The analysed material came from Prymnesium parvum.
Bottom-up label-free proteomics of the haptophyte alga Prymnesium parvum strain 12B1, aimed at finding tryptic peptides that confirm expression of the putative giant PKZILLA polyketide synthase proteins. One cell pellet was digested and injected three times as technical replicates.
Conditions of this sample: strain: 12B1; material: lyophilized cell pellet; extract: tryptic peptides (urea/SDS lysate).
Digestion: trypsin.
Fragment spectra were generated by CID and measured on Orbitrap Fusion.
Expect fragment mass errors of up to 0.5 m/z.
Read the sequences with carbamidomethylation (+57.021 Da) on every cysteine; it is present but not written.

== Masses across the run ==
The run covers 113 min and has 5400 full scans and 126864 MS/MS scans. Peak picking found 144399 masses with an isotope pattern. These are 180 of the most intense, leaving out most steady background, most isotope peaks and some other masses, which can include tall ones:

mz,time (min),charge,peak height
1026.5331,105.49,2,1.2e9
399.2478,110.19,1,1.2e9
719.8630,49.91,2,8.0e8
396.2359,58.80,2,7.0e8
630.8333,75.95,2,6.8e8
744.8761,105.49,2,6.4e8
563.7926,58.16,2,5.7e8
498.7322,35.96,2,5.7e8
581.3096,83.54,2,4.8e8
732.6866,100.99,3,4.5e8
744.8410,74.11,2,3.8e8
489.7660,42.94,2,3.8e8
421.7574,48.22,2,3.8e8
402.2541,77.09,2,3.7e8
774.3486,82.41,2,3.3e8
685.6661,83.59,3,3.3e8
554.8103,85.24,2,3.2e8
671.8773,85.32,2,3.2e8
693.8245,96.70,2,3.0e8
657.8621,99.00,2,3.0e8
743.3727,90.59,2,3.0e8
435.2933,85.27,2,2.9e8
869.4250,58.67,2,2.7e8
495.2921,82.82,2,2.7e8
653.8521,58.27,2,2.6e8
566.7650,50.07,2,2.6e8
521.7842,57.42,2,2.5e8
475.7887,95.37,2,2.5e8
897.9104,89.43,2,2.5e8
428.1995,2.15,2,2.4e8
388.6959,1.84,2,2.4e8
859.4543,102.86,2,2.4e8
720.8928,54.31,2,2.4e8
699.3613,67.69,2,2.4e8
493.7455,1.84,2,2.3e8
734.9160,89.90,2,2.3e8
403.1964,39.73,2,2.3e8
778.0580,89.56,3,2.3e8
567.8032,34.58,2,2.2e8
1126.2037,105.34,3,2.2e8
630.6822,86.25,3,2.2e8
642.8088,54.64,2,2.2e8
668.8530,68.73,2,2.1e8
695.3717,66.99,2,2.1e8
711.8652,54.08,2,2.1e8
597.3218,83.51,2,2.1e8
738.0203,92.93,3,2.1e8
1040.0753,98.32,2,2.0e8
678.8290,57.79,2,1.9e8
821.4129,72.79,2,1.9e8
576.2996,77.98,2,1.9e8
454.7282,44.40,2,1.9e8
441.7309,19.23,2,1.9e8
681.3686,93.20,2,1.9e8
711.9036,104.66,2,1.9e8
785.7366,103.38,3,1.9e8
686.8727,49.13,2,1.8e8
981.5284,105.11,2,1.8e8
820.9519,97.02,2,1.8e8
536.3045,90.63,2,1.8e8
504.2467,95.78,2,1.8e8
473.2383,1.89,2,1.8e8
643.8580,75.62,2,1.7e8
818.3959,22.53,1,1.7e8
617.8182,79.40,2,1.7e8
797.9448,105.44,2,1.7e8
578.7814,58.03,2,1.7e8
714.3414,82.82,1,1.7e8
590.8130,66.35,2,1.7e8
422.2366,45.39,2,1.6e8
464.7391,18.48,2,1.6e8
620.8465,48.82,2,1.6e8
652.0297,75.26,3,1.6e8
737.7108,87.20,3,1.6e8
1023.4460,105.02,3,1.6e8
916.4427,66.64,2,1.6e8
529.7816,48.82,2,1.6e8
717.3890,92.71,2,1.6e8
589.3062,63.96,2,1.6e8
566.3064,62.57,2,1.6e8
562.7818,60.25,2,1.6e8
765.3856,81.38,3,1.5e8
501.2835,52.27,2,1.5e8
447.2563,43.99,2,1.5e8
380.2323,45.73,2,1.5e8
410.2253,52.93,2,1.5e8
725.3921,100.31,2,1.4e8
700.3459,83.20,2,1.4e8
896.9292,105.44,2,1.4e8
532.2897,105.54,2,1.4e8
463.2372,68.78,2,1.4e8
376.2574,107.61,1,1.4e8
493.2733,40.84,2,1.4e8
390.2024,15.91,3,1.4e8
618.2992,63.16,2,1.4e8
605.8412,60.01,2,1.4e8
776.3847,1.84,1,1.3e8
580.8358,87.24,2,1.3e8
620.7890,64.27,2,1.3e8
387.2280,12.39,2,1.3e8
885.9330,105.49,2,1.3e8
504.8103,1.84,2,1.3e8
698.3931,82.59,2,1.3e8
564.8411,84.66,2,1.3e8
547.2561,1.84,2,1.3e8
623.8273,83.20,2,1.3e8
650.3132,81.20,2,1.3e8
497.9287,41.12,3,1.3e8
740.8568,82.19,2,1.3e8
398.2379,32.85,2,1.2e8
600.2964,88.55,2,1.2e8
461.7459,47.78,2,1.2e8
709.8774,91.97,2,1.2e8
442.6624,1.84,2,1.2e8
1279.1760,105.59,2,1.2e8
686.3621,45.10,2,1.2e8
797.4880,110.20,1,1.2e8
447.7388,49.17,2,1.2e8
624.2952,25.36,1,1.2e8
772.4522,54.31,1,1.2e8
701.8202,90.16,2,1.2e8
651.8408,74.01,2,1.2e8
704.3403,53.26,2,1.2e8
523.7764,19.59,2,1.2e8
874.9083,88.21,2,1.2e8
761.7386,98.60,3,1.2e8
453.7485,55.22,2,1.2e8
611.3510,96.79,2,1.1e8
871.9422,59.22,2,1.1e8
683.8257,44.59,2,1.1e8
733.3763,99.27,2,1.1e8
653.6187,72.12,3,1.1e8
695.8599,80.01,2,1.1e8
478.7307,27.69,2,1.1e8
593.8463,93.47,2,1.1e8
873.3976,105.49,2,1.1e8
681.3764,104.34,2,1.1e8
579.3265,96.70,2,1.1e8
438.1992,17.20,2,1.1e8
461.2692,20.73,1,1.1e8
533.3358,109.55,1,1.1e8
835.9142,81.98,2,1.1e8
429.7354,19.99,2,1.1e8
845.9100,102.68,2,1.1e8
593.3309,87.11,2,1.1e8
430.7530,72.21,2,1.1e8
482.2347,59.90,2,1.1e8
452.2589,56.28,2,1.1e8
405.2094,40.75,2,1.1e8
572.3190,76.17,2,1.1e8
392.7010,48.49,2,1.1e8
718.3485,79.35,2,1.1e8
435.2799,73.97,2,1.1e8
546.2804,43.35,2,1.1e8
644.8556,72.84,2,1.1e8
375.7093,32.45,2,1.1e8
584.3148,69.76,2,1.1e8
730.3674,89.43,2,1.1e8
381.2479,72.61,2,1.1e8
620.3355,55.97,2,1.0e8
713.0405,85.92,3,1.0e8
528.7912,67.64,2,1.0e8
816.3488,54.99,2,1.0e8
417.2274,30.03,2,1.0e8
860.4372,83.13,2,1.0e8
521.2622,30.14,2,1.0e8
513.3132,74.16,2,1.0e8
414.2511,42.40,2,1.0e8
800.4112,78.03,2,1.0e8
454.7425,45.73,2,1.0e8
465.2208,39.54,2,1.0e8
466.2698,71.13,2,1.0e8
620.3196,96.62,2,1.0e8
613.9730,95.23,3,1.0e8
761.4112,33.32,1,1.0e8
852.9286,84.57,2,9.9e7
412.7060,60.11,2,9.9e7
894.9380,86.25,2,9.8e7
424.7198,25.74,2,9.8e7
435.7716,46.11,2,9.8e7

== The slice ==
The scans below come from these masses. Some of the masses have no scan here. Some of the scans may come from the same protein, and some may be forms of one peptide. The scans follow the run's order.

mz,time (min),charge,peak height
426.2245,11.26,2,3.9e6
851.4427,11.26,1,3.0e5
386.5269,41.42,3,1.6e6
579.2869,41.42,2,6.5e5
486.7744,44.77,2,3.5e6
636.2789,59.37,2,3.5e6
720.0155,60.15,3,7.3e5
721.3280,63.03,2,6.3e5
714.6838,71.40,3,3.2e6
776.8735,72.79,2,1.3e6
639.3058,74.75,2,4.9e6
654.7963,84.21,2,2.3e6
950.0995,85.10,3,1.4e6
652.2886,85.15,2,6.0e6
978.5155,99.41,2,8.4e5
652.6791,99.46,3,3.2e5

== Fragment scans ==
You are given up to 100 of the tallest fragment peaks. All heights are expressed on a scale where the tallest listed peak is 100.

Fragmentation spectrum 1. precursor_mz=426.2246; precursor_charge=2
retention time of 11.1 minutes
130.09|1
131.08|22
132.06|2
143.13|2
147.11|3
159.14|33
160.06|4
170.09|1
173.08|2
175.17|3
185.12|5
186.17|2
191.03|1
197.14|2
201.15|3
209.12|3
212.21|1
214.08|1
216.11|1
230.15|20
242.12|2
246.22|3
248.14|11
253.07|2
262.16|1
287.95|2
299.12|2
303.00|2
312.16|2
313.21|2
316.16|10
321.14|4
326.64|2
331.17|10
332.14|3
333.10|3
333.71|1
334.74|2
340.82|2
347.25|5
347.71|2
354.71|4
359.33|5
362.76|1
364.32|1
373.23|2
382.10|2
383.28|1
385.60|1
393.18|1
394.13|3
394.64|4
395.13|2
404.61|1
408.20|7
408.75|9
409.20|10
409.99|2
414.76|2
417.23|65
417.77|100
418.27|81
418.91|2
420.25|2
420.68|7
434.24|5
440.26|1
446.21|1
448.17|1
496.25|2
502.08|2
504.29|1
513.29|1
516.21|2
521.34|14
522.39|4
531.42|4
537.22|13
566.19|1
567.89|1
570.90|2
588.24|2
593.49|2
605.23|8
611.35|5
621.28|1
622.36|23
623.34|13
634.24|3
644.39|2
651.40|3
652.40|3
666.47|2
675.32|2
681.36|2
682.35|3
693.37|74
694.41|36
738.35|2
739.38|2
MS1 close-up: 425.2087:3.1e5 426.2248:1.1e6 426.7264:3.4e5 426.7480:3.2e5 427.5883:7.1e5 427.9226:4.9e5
Peak labels: y1 147.11; y3 321.14; y4 434.24; y5 521.34; y6 622.36; y7 693.37; y7²⁺ 347.25; b2 159.14; b3 230.15; b4 331.17; b5 418.27; b6 531.42; a2 131.08; p-H2O²⁺ 417.23; y5+i 522.39; y7+i 694.41
Top candidate: SAATSLSSK, 0.99

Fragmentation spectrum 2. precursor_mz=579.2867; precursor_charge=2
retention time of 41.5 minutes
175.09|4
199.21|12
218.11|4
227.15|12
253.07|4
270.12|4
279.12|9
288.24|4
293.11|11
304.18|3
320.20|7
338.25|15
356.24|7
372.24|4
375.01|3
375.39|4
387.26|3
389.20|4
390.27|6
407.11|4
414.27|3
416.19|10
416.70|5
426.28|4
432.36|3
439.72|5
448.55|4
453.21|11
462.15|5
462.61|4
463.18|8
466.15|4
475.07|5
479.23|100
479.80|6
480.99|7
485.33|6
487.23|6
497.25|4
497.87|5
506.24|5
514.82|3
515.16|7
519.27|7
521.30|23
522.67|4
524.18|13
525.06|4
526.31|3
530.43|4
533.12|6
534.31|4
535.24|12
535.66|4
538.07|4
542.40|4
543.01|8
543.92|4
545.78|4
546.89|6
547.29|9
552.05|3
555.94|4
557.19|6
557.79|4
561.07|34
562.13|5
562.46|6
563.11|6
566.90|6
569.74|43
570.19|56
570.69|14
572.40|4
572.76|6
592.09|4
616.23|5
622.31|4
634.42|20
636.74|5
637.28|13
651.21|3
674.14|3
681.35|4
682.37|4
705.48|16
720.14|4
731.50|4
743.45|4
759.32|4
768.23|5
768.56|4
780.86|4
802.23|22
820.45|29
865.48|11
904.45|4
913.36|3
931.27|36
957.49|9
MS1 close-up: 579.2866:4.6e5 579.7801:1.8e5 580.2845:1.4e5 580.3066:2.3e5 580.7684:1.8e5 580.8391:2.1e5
Peak labels: y1 175.09; y3 390.27; y4 521.30; y5 634.42; y6 705.48; y7 820.45; y8 957.49; y8²⁺ 479.23; b3 338.25; b4 453.21; b5 524.18; b6 637.28; y3-H2O 372.24; b3-H2O 320.20; b5-H2O 506.24; b8-NH3 865.48; p-H2O²⁺ 570.19; b5+i 525.06
Top candidate: SLHDAIMNTR, 0.99

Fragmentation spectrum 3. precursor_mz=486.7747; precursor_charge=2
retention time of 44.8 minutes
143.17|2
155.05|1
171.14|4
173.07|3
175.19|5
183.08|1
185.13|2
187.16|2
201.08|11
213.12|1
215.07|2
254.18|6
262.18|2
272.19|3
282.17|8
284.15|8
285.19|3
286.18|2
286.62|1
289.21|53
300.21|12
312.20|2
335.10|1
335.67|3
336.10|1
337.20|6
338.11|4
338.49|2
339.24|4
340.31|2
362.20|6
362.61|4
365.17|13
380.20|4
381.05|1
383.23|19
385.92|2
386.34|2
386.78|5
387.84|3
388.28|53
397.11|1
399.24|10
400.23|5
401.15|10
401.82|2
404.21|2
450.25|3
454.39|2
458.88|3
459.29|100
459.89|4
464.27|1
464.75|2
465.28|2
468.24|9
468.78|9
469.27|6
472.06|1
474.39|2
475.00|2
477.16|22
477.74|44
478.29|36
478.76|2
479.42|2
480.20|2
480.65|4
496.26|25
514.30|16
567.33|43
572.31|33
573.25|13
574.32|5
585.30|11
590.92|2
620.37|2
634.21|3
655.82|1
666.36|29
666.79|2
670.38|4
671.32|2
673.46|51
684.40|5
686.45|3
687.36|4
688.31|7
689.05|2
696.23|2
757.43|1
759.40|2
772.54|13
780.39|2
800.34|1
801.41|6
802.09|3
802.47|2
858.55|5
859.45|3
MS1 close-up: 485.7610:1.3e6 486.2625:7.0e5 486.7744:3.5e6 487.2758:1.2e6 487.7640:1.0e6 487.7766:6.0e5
Peak labels: y1 175.19; y2 289.21; y3 388.28; y4 459.29; y5 572.31; y6 673.46; y6²⁺ 337.20; y7 772.54; y7²⁺ 386.78; b2 201.08; b3 300.21; b4 401.15; b5 514.30; b6 585.30; b7 684.40; b3-H2O 282.17; b4-H2O 383.23; b5-H2O 496.26; b6-H2O 567.33; b7-H2O 666.36; a2 173.07; p-H2O²⁺ 477.74; y5+i 573.25
Top candidate: EAVTLAVNR, 0.99

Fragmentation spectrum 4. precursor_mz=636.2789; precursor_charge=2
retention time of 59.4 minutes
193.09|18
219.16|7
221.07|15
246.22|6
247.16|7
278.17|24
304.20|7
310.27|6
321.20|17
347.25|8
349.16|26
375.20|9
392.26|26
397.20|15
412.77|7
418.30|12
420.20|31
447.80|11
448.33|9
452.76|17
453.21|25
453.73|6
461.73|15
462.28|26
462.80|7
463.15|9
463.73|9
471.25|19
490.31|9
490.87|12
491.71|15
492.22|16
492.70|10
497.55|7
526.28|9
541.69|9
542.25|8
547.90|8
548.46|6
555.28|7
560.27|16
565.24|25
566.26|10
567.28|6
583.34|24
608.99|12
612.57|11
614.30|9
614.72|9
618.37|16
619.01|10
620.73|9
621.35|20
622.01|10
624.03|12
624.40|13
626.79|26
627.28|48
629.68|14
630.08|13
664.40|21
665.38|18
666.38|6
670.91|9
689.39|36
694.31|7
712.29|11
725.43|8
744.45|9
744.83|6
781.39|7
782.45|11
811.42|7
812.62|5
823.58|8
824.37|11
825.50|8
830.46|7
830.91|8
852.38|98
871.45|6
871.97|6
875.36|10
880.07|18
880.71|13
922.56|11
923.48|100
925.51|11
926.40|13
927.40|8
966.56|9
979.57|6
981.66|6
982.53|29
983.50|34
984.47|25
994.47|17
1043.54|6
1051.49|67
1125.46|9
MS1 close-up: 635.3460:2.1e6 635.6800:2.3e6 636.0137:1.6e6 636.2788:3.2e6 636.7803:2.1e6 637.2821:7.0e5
Peak labels: no ion series assigned
Top candidate: unknown

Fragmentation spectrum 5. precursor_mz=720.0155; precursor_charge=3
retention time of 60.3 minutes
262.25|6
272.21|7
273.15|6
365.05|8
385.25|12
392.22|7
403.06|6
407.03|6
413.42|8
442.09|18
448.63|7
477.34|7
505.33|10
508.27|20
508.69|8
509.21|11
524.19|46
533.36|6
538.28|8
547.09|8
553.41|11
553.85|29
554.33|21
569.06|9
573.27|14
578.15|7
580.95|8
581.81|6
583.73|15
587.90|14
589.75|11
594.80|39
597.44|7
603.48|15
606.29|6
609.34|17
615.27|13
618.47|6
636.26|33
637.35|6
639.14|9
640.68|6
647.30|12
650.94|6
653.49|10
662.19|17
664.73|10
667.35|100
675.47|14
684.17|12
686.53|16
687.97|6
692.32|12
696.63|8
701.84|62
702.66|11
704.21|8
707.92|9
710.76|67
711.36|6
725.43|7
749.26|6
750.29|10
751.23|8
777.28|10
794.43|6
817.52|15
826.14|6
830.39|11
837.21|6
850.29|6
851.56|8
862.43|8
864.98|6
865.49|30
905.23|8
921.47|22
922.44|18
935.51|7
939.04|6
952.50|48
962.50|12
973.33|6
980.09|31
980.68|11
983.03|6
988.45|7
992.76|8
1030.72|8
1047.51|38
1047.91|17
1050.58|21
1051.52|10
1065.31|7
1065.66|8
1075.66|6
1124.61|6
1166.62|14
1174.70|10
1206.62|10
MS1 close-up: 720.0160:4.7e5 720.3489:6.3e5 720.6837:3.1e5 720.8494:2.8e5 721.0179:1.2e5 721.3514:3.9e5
Peak labels: y4 508.27; y6 636.26; y8 865.49; y9 952.50; y10 1065.66; y10²⁺ 533.36; y11 1166.62; y11²⁺ 583.73; b11 1206.62; b12²⁺ 647.30; b16²⁺ 826.14; y6-H2O 618.47; y9-NH3 935.51; b10-H2O²⁺ 538.28; b11-H2O²⁺ 594.80; y6+i 637.35
Top candidate: LIHDENGNVTISNDGATLM(+15.99)K, 0.90

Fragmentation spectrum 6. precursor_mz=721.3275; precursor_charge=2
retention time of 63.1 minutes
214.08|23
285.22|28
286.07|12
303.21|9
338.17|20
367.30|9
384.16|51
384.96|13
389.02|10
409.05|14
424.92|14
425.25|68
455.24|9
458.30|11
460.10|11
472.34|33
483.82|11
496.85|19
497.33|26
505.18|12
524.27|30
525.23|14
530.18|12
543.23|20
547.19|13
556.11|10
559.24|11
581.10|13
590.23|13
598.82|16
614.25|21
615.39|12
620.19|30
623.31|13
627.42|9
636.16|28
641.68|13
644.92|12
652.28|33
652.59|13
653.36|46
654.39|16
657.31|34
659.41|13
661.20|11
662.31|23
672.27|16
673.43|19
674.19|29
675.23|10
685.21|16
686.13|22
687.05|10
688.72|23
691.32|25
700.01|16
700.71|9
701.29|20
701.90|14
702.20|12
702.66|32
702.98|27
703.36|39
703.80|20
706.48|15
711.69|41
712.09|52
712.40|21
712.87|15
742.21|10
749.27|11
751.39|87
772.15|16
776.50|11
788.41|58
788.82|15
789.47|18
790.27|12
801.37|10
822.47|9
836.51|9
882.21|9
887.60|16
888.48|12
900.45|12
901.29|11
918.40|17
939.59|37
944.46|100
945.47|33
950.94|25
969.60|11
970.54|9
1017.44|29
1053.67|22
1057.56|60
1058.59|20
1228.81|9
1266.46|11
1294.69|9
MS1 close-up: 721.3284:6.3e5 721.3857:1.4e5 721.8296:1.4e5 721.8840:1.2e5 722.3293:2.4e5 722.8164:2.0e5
Peak labels: y2 338.17; y3 425.25; y4 524.27; y5 652.28; y6 751.39; y8 939.59; y11²⁺ 620.19; b4 389.02; b7 691.32; b9 918.40; b10 1017.44; b7-NH3 674.19; b9-H2O 900.45; p-H2O²⁺ 712.09; y4+i 525.23; b7-NH3+i 675.23
Top candidate: MAADNGMVQVSYR, 0.99

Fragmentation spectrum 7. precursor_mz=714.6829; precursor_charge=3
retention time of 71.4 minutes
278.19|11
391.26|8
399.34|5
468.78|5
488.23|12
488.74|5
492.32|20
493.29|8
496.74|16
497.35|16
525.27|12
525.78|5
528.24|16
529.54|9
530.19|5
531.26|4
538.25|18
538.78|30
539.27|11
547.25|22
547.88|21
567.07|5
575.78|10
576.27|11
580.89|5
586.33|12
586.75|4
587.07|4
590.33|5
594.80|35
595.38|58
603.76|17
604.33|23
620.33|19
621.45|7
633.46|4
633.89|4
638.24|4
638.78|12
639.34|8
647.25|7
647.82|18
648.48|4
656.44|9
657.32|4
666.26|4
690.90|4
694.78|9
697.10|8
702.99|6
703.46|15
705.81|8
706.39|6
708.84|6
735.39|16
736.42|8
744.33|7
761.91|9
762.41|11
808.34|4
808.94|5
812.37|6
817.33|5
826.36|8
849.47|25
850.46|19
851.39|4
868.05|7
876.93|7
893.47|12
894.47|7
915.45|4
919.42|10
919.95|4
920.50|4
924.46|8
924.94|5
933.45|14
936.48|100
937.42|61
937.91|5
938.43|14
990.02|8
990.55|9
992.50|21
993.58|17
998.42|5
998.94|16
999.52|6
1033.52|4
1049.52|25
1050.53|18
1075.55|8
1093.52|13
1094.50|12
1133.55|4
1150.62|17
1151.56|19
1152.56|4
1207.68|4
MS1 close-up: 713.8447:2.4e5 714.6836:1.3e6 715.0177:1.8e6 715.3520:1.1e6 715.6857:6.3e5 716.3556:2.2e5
Relative to scan 5, this peptide measures about 16.00 Da lighter. Shifted by that mass: that scan's y4 to 492.32, y6 to 620.33, y8 to 849.47, y9 to 936.48, y10 to 1049.52.
Peak labels: y2 278.19; y3 391.26; y4 492.32; y6 620.33; y7 735.39; y8 849.47; y9 936.48; y9²⁺ 468.78; y10 1049.52; y10²⁺ 525.27; y11 1150.62; y11²⁺ 576.27; b8 893.47; b9 992.50; b9²⁺ 496.74; b10 1093.52; b10²⁺ 547.25; b11²⁺ 603.76; b12²⁺ 647.82; b14²⁺ 761.91; b18²⁺ 933.45; y9-NH3 919.42; y11-NH3 1133.55; b5-H2O 590.33; b10-H2O 1075.55; b10-H2O²⁺ 538.25; b11-H2O²⁺ 594.80; y4+i 493.29; y6+i 621.45; y7+i 736.42; b8+i 894.47; y9+i 937.42; y10+i 1050.53
Top candidate: LIHDENGNVTISNDGATLMK, 0.99

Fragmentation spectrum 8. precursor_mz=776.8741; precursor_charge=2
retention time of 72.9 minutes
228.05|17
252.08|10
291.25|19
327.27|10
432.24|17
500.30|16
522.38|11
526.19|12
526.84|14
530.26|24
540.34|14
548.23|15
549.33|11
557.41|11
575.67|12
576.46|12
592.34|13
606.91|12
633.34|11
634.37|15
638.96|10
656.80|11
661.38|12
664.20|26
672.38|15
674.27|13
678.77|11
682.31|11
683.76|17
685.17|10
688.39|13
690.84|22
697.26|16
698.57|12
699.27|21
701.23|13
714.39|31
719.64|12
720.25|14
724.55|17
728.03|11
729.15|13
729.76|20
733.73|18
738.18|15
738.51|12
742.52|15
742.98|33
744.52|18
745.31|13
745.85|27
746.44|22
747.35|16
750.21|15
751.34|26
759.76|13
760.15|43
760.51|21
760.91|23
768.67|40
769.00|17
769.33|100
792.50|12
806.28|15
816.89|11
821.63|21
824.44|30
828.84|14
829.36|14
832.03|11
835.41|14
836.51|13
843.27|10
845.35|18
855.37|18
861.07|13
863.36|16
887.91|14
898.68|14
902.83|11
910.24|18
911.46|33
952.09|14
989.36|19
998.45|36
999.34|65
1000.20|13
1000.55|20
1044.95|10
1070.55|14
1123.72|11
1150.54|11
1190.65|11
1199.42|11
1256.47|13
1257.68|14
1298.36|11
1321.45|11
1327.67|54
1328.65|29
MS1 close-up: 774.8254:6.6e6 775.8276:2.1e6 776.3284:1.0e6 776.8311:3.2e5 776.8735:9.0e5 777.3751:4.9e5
Peak labels: no ion series assigned
Top candidate: no reliable match

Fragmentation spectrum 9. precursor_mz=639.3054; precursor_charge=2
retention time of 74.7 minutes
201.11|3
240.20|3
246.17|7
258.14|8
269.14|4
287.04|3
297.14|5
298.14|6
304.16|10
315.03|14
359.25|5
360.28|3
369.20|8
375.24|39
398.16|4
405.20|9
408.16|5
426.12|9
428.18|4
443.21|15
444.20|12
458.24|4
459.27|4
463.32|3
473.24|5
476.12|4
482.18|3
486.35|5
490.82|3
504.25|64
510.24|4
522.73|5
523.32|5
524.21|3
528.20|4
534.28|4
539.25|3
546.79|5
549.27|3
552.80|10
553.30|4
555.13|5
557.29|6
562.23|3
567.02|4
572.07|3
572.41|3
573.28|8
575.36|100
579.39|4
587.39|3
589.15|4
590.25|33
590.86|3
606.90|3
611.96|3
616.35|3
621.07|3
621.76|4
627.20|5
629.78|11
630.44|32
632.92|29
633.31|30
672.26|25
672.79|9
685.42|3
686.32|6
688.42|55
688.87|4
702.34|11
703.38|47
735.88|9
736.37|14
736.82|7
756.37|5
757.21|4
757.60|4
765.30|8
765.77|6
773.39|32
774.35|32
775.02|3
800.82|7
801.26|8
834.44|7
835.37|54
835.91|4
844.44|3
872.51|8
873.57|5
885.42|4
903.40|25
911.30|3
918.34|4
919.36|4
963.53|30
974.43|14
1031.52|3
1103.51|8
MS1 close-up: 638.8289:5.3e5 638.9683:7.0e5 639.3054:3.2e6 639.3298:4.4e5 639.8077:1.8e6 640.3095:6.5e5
Peak labels: y2 304.16; y3 375.24; y4 504.25; y5 575.36; y6 688.42; y7 835.37; y8 963.53; b4 315.03; b5 443.21; b6 590.25; b7 703.38; b8 774.35; b9 903.40; b10 974.43; b11 1103.51; y5-H2O 557.29; b4-H2O 297.14; b5-NH3 426.12; b7-H2O 685.42; b7-NH3 686.32; b8-H2O 756.37; b9-H2O 885.42; p-H2O²⁺ 630.44
Top candidate: GGAEQFIAEAER, 0.99

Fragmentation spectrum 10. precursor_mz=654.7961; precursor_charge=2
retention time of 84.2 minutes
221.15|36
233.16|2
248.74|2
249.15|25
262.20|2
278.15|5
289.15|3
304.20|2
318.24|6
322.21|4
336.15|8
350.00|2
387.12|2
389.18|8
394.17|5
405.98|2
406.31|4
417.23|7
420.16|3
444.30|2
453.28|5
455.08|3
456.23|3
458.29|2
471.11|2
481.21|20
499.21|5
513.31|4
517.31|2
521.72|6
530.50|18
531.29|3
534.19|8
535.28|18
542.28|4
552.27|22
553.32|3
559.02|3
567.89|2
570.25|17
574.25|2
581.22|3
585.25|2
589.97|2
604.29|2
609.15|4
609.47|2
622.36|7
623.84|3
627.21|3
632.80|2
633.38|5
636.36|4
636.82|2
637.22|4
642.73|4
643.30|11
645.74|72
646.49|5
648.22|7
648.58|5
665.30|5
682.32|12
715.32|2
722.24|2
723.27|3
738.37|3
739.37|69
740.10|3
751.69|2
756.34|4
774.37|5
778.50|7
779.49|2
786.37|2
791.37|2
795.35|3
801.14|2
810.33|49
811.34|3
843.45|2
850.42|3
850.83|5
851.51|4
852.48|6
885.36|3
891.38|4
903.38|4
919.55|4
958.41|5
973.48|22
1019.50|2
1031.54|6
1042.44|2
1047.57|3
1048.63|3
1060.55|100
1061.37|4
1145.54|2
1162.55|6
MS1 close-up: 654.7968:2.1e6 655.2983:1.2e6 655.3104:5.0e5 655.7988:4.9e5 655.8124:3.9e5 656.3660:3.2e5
Peak labels: y2 278.15; y3 406.31; y4 535.28; y5 682.32; y6 739.37; y7 810.33; y8 973.48; y9 1060.55; b2 249.15; b3 336.15; b4 499.21; b5 570.25; b6 627.21; b7 774.37; b8 903.38; b9 1031.54; b10 1162.55; y3-NH3 389.18; y4-H2O 517.31; y5-NH3 665.30; y9-H2O 1042.44; b3-H2O 318.24; b4-H2O 481.21; b5-H2O 552.27; b7-H2O 756.34; b8-H2O 885.36; b10-NH3 1145.54; a2 221.15; p-H2O²⁺ 645.74; b5-H2O+i 553.32; y7+i 811.34; y9+i 1061.37
Top candidate: TFSYAGFEQMK, 0.99

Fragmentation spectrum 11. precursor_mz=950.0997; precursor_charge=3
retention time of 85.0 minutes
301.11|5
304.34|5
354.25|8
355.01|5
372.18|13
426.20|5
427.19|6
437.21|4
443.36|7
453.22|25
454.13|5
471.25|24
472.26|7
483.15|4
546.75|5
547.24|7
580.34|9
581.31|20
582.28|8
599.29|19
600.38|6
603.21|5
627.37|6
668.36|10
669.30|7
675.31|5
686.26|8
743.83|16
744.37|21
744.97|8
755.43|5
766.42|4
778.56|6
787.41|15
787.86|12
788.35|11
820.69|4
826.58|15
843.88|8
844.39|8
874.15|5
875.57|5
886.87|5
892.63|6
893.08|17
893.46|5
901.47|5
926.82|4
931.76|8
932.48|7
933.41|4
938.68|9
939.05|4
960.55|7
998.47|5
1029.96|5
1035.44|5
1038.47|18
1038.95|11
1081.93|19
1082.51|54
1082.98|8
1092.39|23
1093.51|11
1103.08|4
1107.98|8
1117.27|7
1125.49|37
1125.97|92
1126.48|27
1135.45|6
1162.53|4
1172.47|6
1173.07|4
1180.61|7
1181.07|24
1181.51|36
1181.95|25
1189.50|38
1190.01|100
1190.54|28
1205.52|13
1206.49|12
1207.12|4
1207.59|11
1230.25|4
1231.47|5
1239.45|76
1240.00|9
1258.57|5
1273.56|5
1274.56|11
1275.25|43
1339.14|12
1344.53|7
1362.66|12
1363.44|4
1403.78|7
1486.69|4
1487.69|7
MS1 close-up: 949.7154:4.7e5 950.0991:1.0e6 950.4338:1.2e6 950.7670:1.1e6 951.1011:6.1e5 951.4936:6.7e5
Peak labels: y4 580.34; y6 788.35; y8 1035.44; y9 1092.39; y9²⁺ 546.75; y10 1205.52; y10²⁺ 603.21; y13 1486.69; y13²⁺ 743.83; y14²⁺ 787.41; y15²⁺ 843.88; y16²⁺ 901.47; y18²⁺ 1038.47; y19²⁺ 1081.93; y20²⁺ 1125.49; y21²⁺ 1190.01; y22²⁺ 1239.45; y22³⁺ 826.58; y23²⁺ 1274.56; b4 301.11; b5 372.18; b6 471.25; b7 599.29; b8 686.26; b12 1162.53; b14 1362.66; b5-H2O 354.25; b6-H2O 453.22; b7-H2O 581.31; b8-H2O 668.36; b9-H2O 755.43; b14-H2O 1344.53; b6-H2O+i 454.13; b6+i 472.26; b7+i 600.38; y9+i 1093.51; y10+i 1206.49
Top candidate: ATGAAVQSSCNDLSPAILGSCAHFEER, 0.99

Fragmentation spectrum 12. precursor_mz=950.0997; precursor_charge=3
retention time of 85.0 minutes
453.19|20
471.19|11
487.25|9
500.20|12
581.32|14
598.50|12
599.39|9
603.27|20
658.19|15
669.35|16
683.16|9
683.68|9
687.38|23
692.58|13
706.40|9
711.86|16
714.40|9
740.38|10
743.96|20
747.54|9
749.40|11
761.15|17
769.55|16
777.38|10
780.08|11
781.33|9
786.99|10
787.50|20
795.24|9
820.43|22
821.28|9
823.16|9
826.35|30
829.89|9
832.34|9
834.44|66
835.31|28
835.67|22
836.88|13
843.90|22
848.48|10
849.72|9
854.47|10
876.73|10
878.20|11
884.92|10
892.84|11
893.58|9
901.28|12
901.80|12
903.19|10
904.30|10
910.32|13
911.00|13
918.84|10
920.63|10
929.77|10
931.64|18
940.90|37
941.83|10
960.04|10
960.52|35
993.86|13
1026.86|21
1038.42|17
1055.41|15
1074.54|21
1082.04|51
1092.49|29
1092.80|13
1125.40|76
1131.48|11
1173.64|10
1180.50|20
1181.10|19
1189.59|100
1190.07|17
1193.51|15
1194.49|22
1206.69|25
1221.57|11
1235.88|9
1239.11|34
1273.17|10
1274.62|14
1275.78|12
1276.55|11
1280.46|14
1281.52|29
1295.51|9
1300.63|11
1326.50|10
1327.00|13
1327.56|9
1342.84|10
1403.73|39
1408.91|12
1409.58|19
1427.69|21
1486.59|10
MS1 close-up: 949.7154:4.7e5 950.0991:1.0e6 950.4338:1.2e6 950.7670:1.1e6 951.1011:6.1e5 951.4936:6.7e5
The same precursor as scan 11 and at about the same time. The peaks in common include that scan's y14²⁺, y15²⁺, y18²⁺, y19²⁺, y20²⁺, y21²⁺, y22²⁺ and y23²⁺.
Peak labels: y9 1092.49; y13 1486.59; y13²⁺ 743.96; y14²⁺ 787.50; y15²⁺ 843.90; y18²⁺ 1038.42; y19²⁺ 1082.04; y20²⁺ 1125.40; y21²⁺ 1189.59; y22²⁺ 1239.11; y23²⁺ 1274.62; b6 471.19; b25²⁺ 1273.17; b7-H2O 581.32; b8-NH3 669.35
Top candidate: ATGAAVQSSCNDLSPAILGSCAHFEER, 0.99

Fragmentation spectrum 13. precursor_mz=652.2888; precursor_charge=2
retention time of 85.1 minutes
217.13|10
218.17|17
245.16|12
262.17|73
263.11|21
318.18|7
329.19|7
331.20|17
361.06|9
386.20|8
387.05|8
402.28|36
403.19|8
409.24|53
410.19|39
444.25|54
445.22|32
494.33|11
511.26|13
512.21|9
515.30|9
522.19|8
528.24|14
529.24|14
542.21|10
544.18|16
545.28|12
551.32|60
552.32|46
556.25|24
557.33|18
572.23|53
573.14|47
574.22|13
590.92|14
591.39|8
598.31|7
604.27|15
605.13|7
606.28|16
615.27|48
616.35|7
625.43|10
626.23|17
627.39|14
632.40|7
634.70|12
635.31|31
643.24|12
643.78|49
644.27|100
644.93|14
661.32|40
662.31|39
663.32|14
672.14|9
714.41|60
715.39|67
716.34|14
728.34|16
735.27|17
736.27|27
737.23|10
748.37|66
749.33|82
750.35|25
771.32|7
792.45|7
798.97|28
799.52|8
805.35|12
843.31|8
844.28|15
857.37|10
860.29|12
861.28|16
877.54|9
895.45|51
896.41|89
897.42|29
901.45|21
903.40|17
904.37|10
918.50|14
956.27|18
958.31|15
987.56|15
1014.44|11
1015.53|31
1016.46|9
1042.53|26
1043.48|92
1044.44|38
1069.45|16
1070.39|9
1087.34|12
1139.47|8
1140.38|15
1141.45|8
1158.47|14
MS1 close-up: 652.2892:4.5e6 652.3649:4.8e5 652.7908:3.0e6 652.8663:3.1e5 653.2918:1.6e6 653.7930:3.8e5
Peak labels: y2 218.17; y4 444.25; y5 604.27; y6 661.32; y6²⁺ 331.20; y7 748.37; y8 895.45; y9 1042.53; b2 262.17; b3 409.24; b4 556.25; b7 860.29; y3-H2O 329.19; b2-NH3 245.16; b7-NH3 843.31; b9-NH3 1069.45; a4 528.24; y5+i 605.13; b9-NH3+i 1070.39
Top candidate: FNFFSGCPEAK, 0.99

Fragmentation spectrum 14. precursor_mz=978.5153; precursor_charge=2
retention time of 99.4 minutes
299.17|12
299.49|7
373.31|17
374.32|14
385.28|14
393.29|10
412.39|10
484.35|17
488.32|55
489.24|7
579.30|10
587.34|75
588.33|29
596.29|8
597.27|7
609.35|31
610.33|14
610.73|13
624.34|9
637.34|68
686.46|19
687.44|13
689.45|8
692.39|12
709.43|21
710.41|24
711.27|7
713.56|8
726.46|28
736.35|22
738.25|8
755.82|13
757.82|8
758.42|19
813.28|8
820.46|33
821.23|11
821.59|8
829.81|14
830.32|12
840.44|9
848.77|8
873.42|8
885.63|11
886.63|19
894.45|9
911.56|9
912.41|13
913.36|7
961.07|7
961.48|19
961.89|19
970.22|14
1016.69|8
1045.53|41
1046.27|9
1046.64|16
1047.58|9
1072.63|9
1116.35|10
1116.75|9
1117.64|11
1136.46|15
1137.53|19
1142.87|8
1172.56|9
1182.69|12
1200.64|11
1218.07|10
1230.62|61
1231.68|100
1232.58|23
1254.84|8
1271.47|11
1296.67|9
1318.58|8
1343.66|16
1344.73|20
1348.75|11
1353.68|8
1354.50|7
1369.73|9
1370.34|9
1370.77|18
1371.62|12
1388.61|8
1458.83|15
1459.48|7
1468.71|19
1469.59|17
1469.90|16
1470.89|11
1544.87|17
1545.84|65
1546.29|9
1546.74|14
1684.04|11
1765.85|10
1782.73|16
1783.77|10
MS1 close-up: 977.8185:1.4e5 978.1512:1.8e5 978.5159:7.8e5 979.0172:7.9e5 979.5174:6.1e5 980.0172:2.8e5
Peak labels: y3 373.31; y4 488.32; y5 587.34; y6 686.46; y8 885.63; y9 1045.53; y11 1230.62; y12 1343.66; y14 1544.87; b3 299.17; b4 412.39; b7 726.46; b8 840.44; b9 911.56; b13 1369.73; b14 1468.71; y15-H2O²⁺ 820.46; b6-NH3 596.29; b7-NH3 709.43; b9-NH3 894.45; y4+i 489.24; y5+i 588.33; b14+i 1469.59
Top candidate: GQLISNINACQAVVDVVR, 0.99

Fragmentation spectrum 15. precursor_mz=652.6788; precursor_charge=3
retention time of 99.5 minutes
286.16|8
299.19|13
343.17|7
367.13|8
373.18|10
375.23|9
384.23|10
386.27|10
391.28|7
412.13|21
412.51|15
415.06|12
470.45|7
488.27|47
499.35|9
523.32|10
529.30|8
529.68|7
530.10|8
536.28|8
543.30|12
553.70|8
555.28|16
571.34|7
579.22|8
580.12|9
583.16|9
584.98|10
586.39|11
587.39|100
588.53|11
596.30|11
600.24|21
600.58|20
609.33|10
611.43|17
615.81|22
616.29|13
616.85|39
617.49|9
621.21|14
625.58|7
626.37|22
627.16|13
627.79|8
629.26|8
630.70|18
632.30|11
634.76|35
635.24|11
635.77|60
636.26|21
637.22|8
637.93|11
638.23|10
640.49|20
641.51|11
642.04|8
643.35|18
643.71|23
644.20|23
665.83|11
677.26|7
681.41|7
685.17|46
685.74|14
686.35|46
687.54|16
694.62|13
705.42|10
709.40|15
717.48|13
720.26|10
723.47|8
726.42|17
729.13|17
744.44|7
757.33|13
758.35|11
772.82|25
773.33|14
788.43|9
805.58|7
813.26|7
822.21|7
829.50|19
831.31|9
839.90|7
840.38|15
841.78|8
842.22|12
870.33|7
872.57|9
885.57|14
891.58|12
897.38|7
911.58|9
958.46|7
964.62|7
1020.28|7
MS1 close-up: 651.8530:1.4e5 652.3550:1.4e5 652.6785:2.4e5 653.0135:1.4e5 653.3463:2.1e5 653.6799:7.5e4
Same neutral mass as scan 14, in a different charge state and at about the same time. Shared peaks include that scan's b7, b8, b9, y3, y4, y5, y6 and y8.
Peak labels: y3 373.18; y4 488.27; y5 587.39; y6 686.35; y8 885.57; y9²⁺ 523.32; y11²⁺ 615.81; y14²⁺ 772.82; y15²⁺ 829.50; b3 299.19; b5 499.35; b7 726.42; b8 840.38; b9 911.58; b10²⁺ 536.28; b11²⁺ 600.24; b12²⁺ 635.77; b13²⁺ 685.17; b16²⁺ 842.22; b17²⁺ 891.58; b6-NH3 596.30; b7-NH3 709.40; y5+i 588.53; y6+i 687.54
Top candidate: GQLISNINACQAVVDVVR, 0.99

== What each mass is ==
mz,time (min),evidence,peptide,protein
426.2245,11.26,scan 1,SAATSLSSK,T-complex protein 1 subunit eta (A0AB34IPZ6)
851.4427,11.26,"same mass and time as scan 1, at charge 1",SAATSLSSK,T-complex protein 1 subunit eta (A0AB34IPZ6)
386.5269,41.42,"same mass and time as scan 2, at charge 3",SLHDAIMNTR,T-complex protein 1 subunit eta (A0AB34IPZ6)
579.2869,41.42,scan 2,SLHDAIMNTR,T-complex protein 1 subunit eta (A0AB34IPZ6)
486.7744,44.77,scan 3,EAVTLAVNR,T-complex protein 1 subunit eta (A0AB34IPZ6)
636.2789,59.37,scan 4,unknown,-
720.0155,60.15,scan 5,LIHDENGNVTISNDGATLM(+15.99)K,T-complex protein 1 subunit eta (A0AB34IPZ6)
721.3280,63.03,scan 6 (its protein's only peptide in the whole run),MAADNGMVQVSYR,Bacterial bifunctional deaminase-reductase C-terminal domain-containing protein (A0AB34K688) (rests on one peptide)
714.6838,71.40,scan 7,LIHDENGNVTISNDGATLMK,T-complex protein 1 subunit eta (A0AB34IPZ6)
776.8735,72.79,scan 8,unknown,-
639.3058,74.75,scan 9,GGAEQFIAEAER,T-complex protein 1 subunit eta (A0AB34IPZ6)
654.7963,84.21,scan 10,TFSYAGFEQMK,T-complex protein 1 subunit eta (A0AB34IPZ6)
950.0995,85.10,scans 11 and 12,ATGAAVQSSCNDLSPAILGSCAHFEER,T-complex protein 1 subunit eta (A0AB34IPZ6)
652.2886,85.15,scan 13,FNFFSGCPEAK,T-complex protein 1 subunit eta (A0AB34IPZ6)
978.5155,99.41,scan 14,GQLISNINACQAVVDVVR,T-complex protein 1 subunit eta (A0AB34IPZ6)
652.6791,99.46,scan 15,GQLISNINACQAVVDVVR,T-complex protein 1 subunit eta (A0AB34IPZ6)

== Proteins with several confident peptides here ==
- Scans 1, 2, 3, 5, 7, 9, 10, 11, 12, 13, 14 and 15: 9 peptides of T-complex protein 1 subunit eta (AB1Y20_012104, A0AB34IPZ6). These scans cover residues 26-43, 54-73, 133-141, 164-172, 225-235, 331-357, 364-374 and 382-403 of its 562 residues.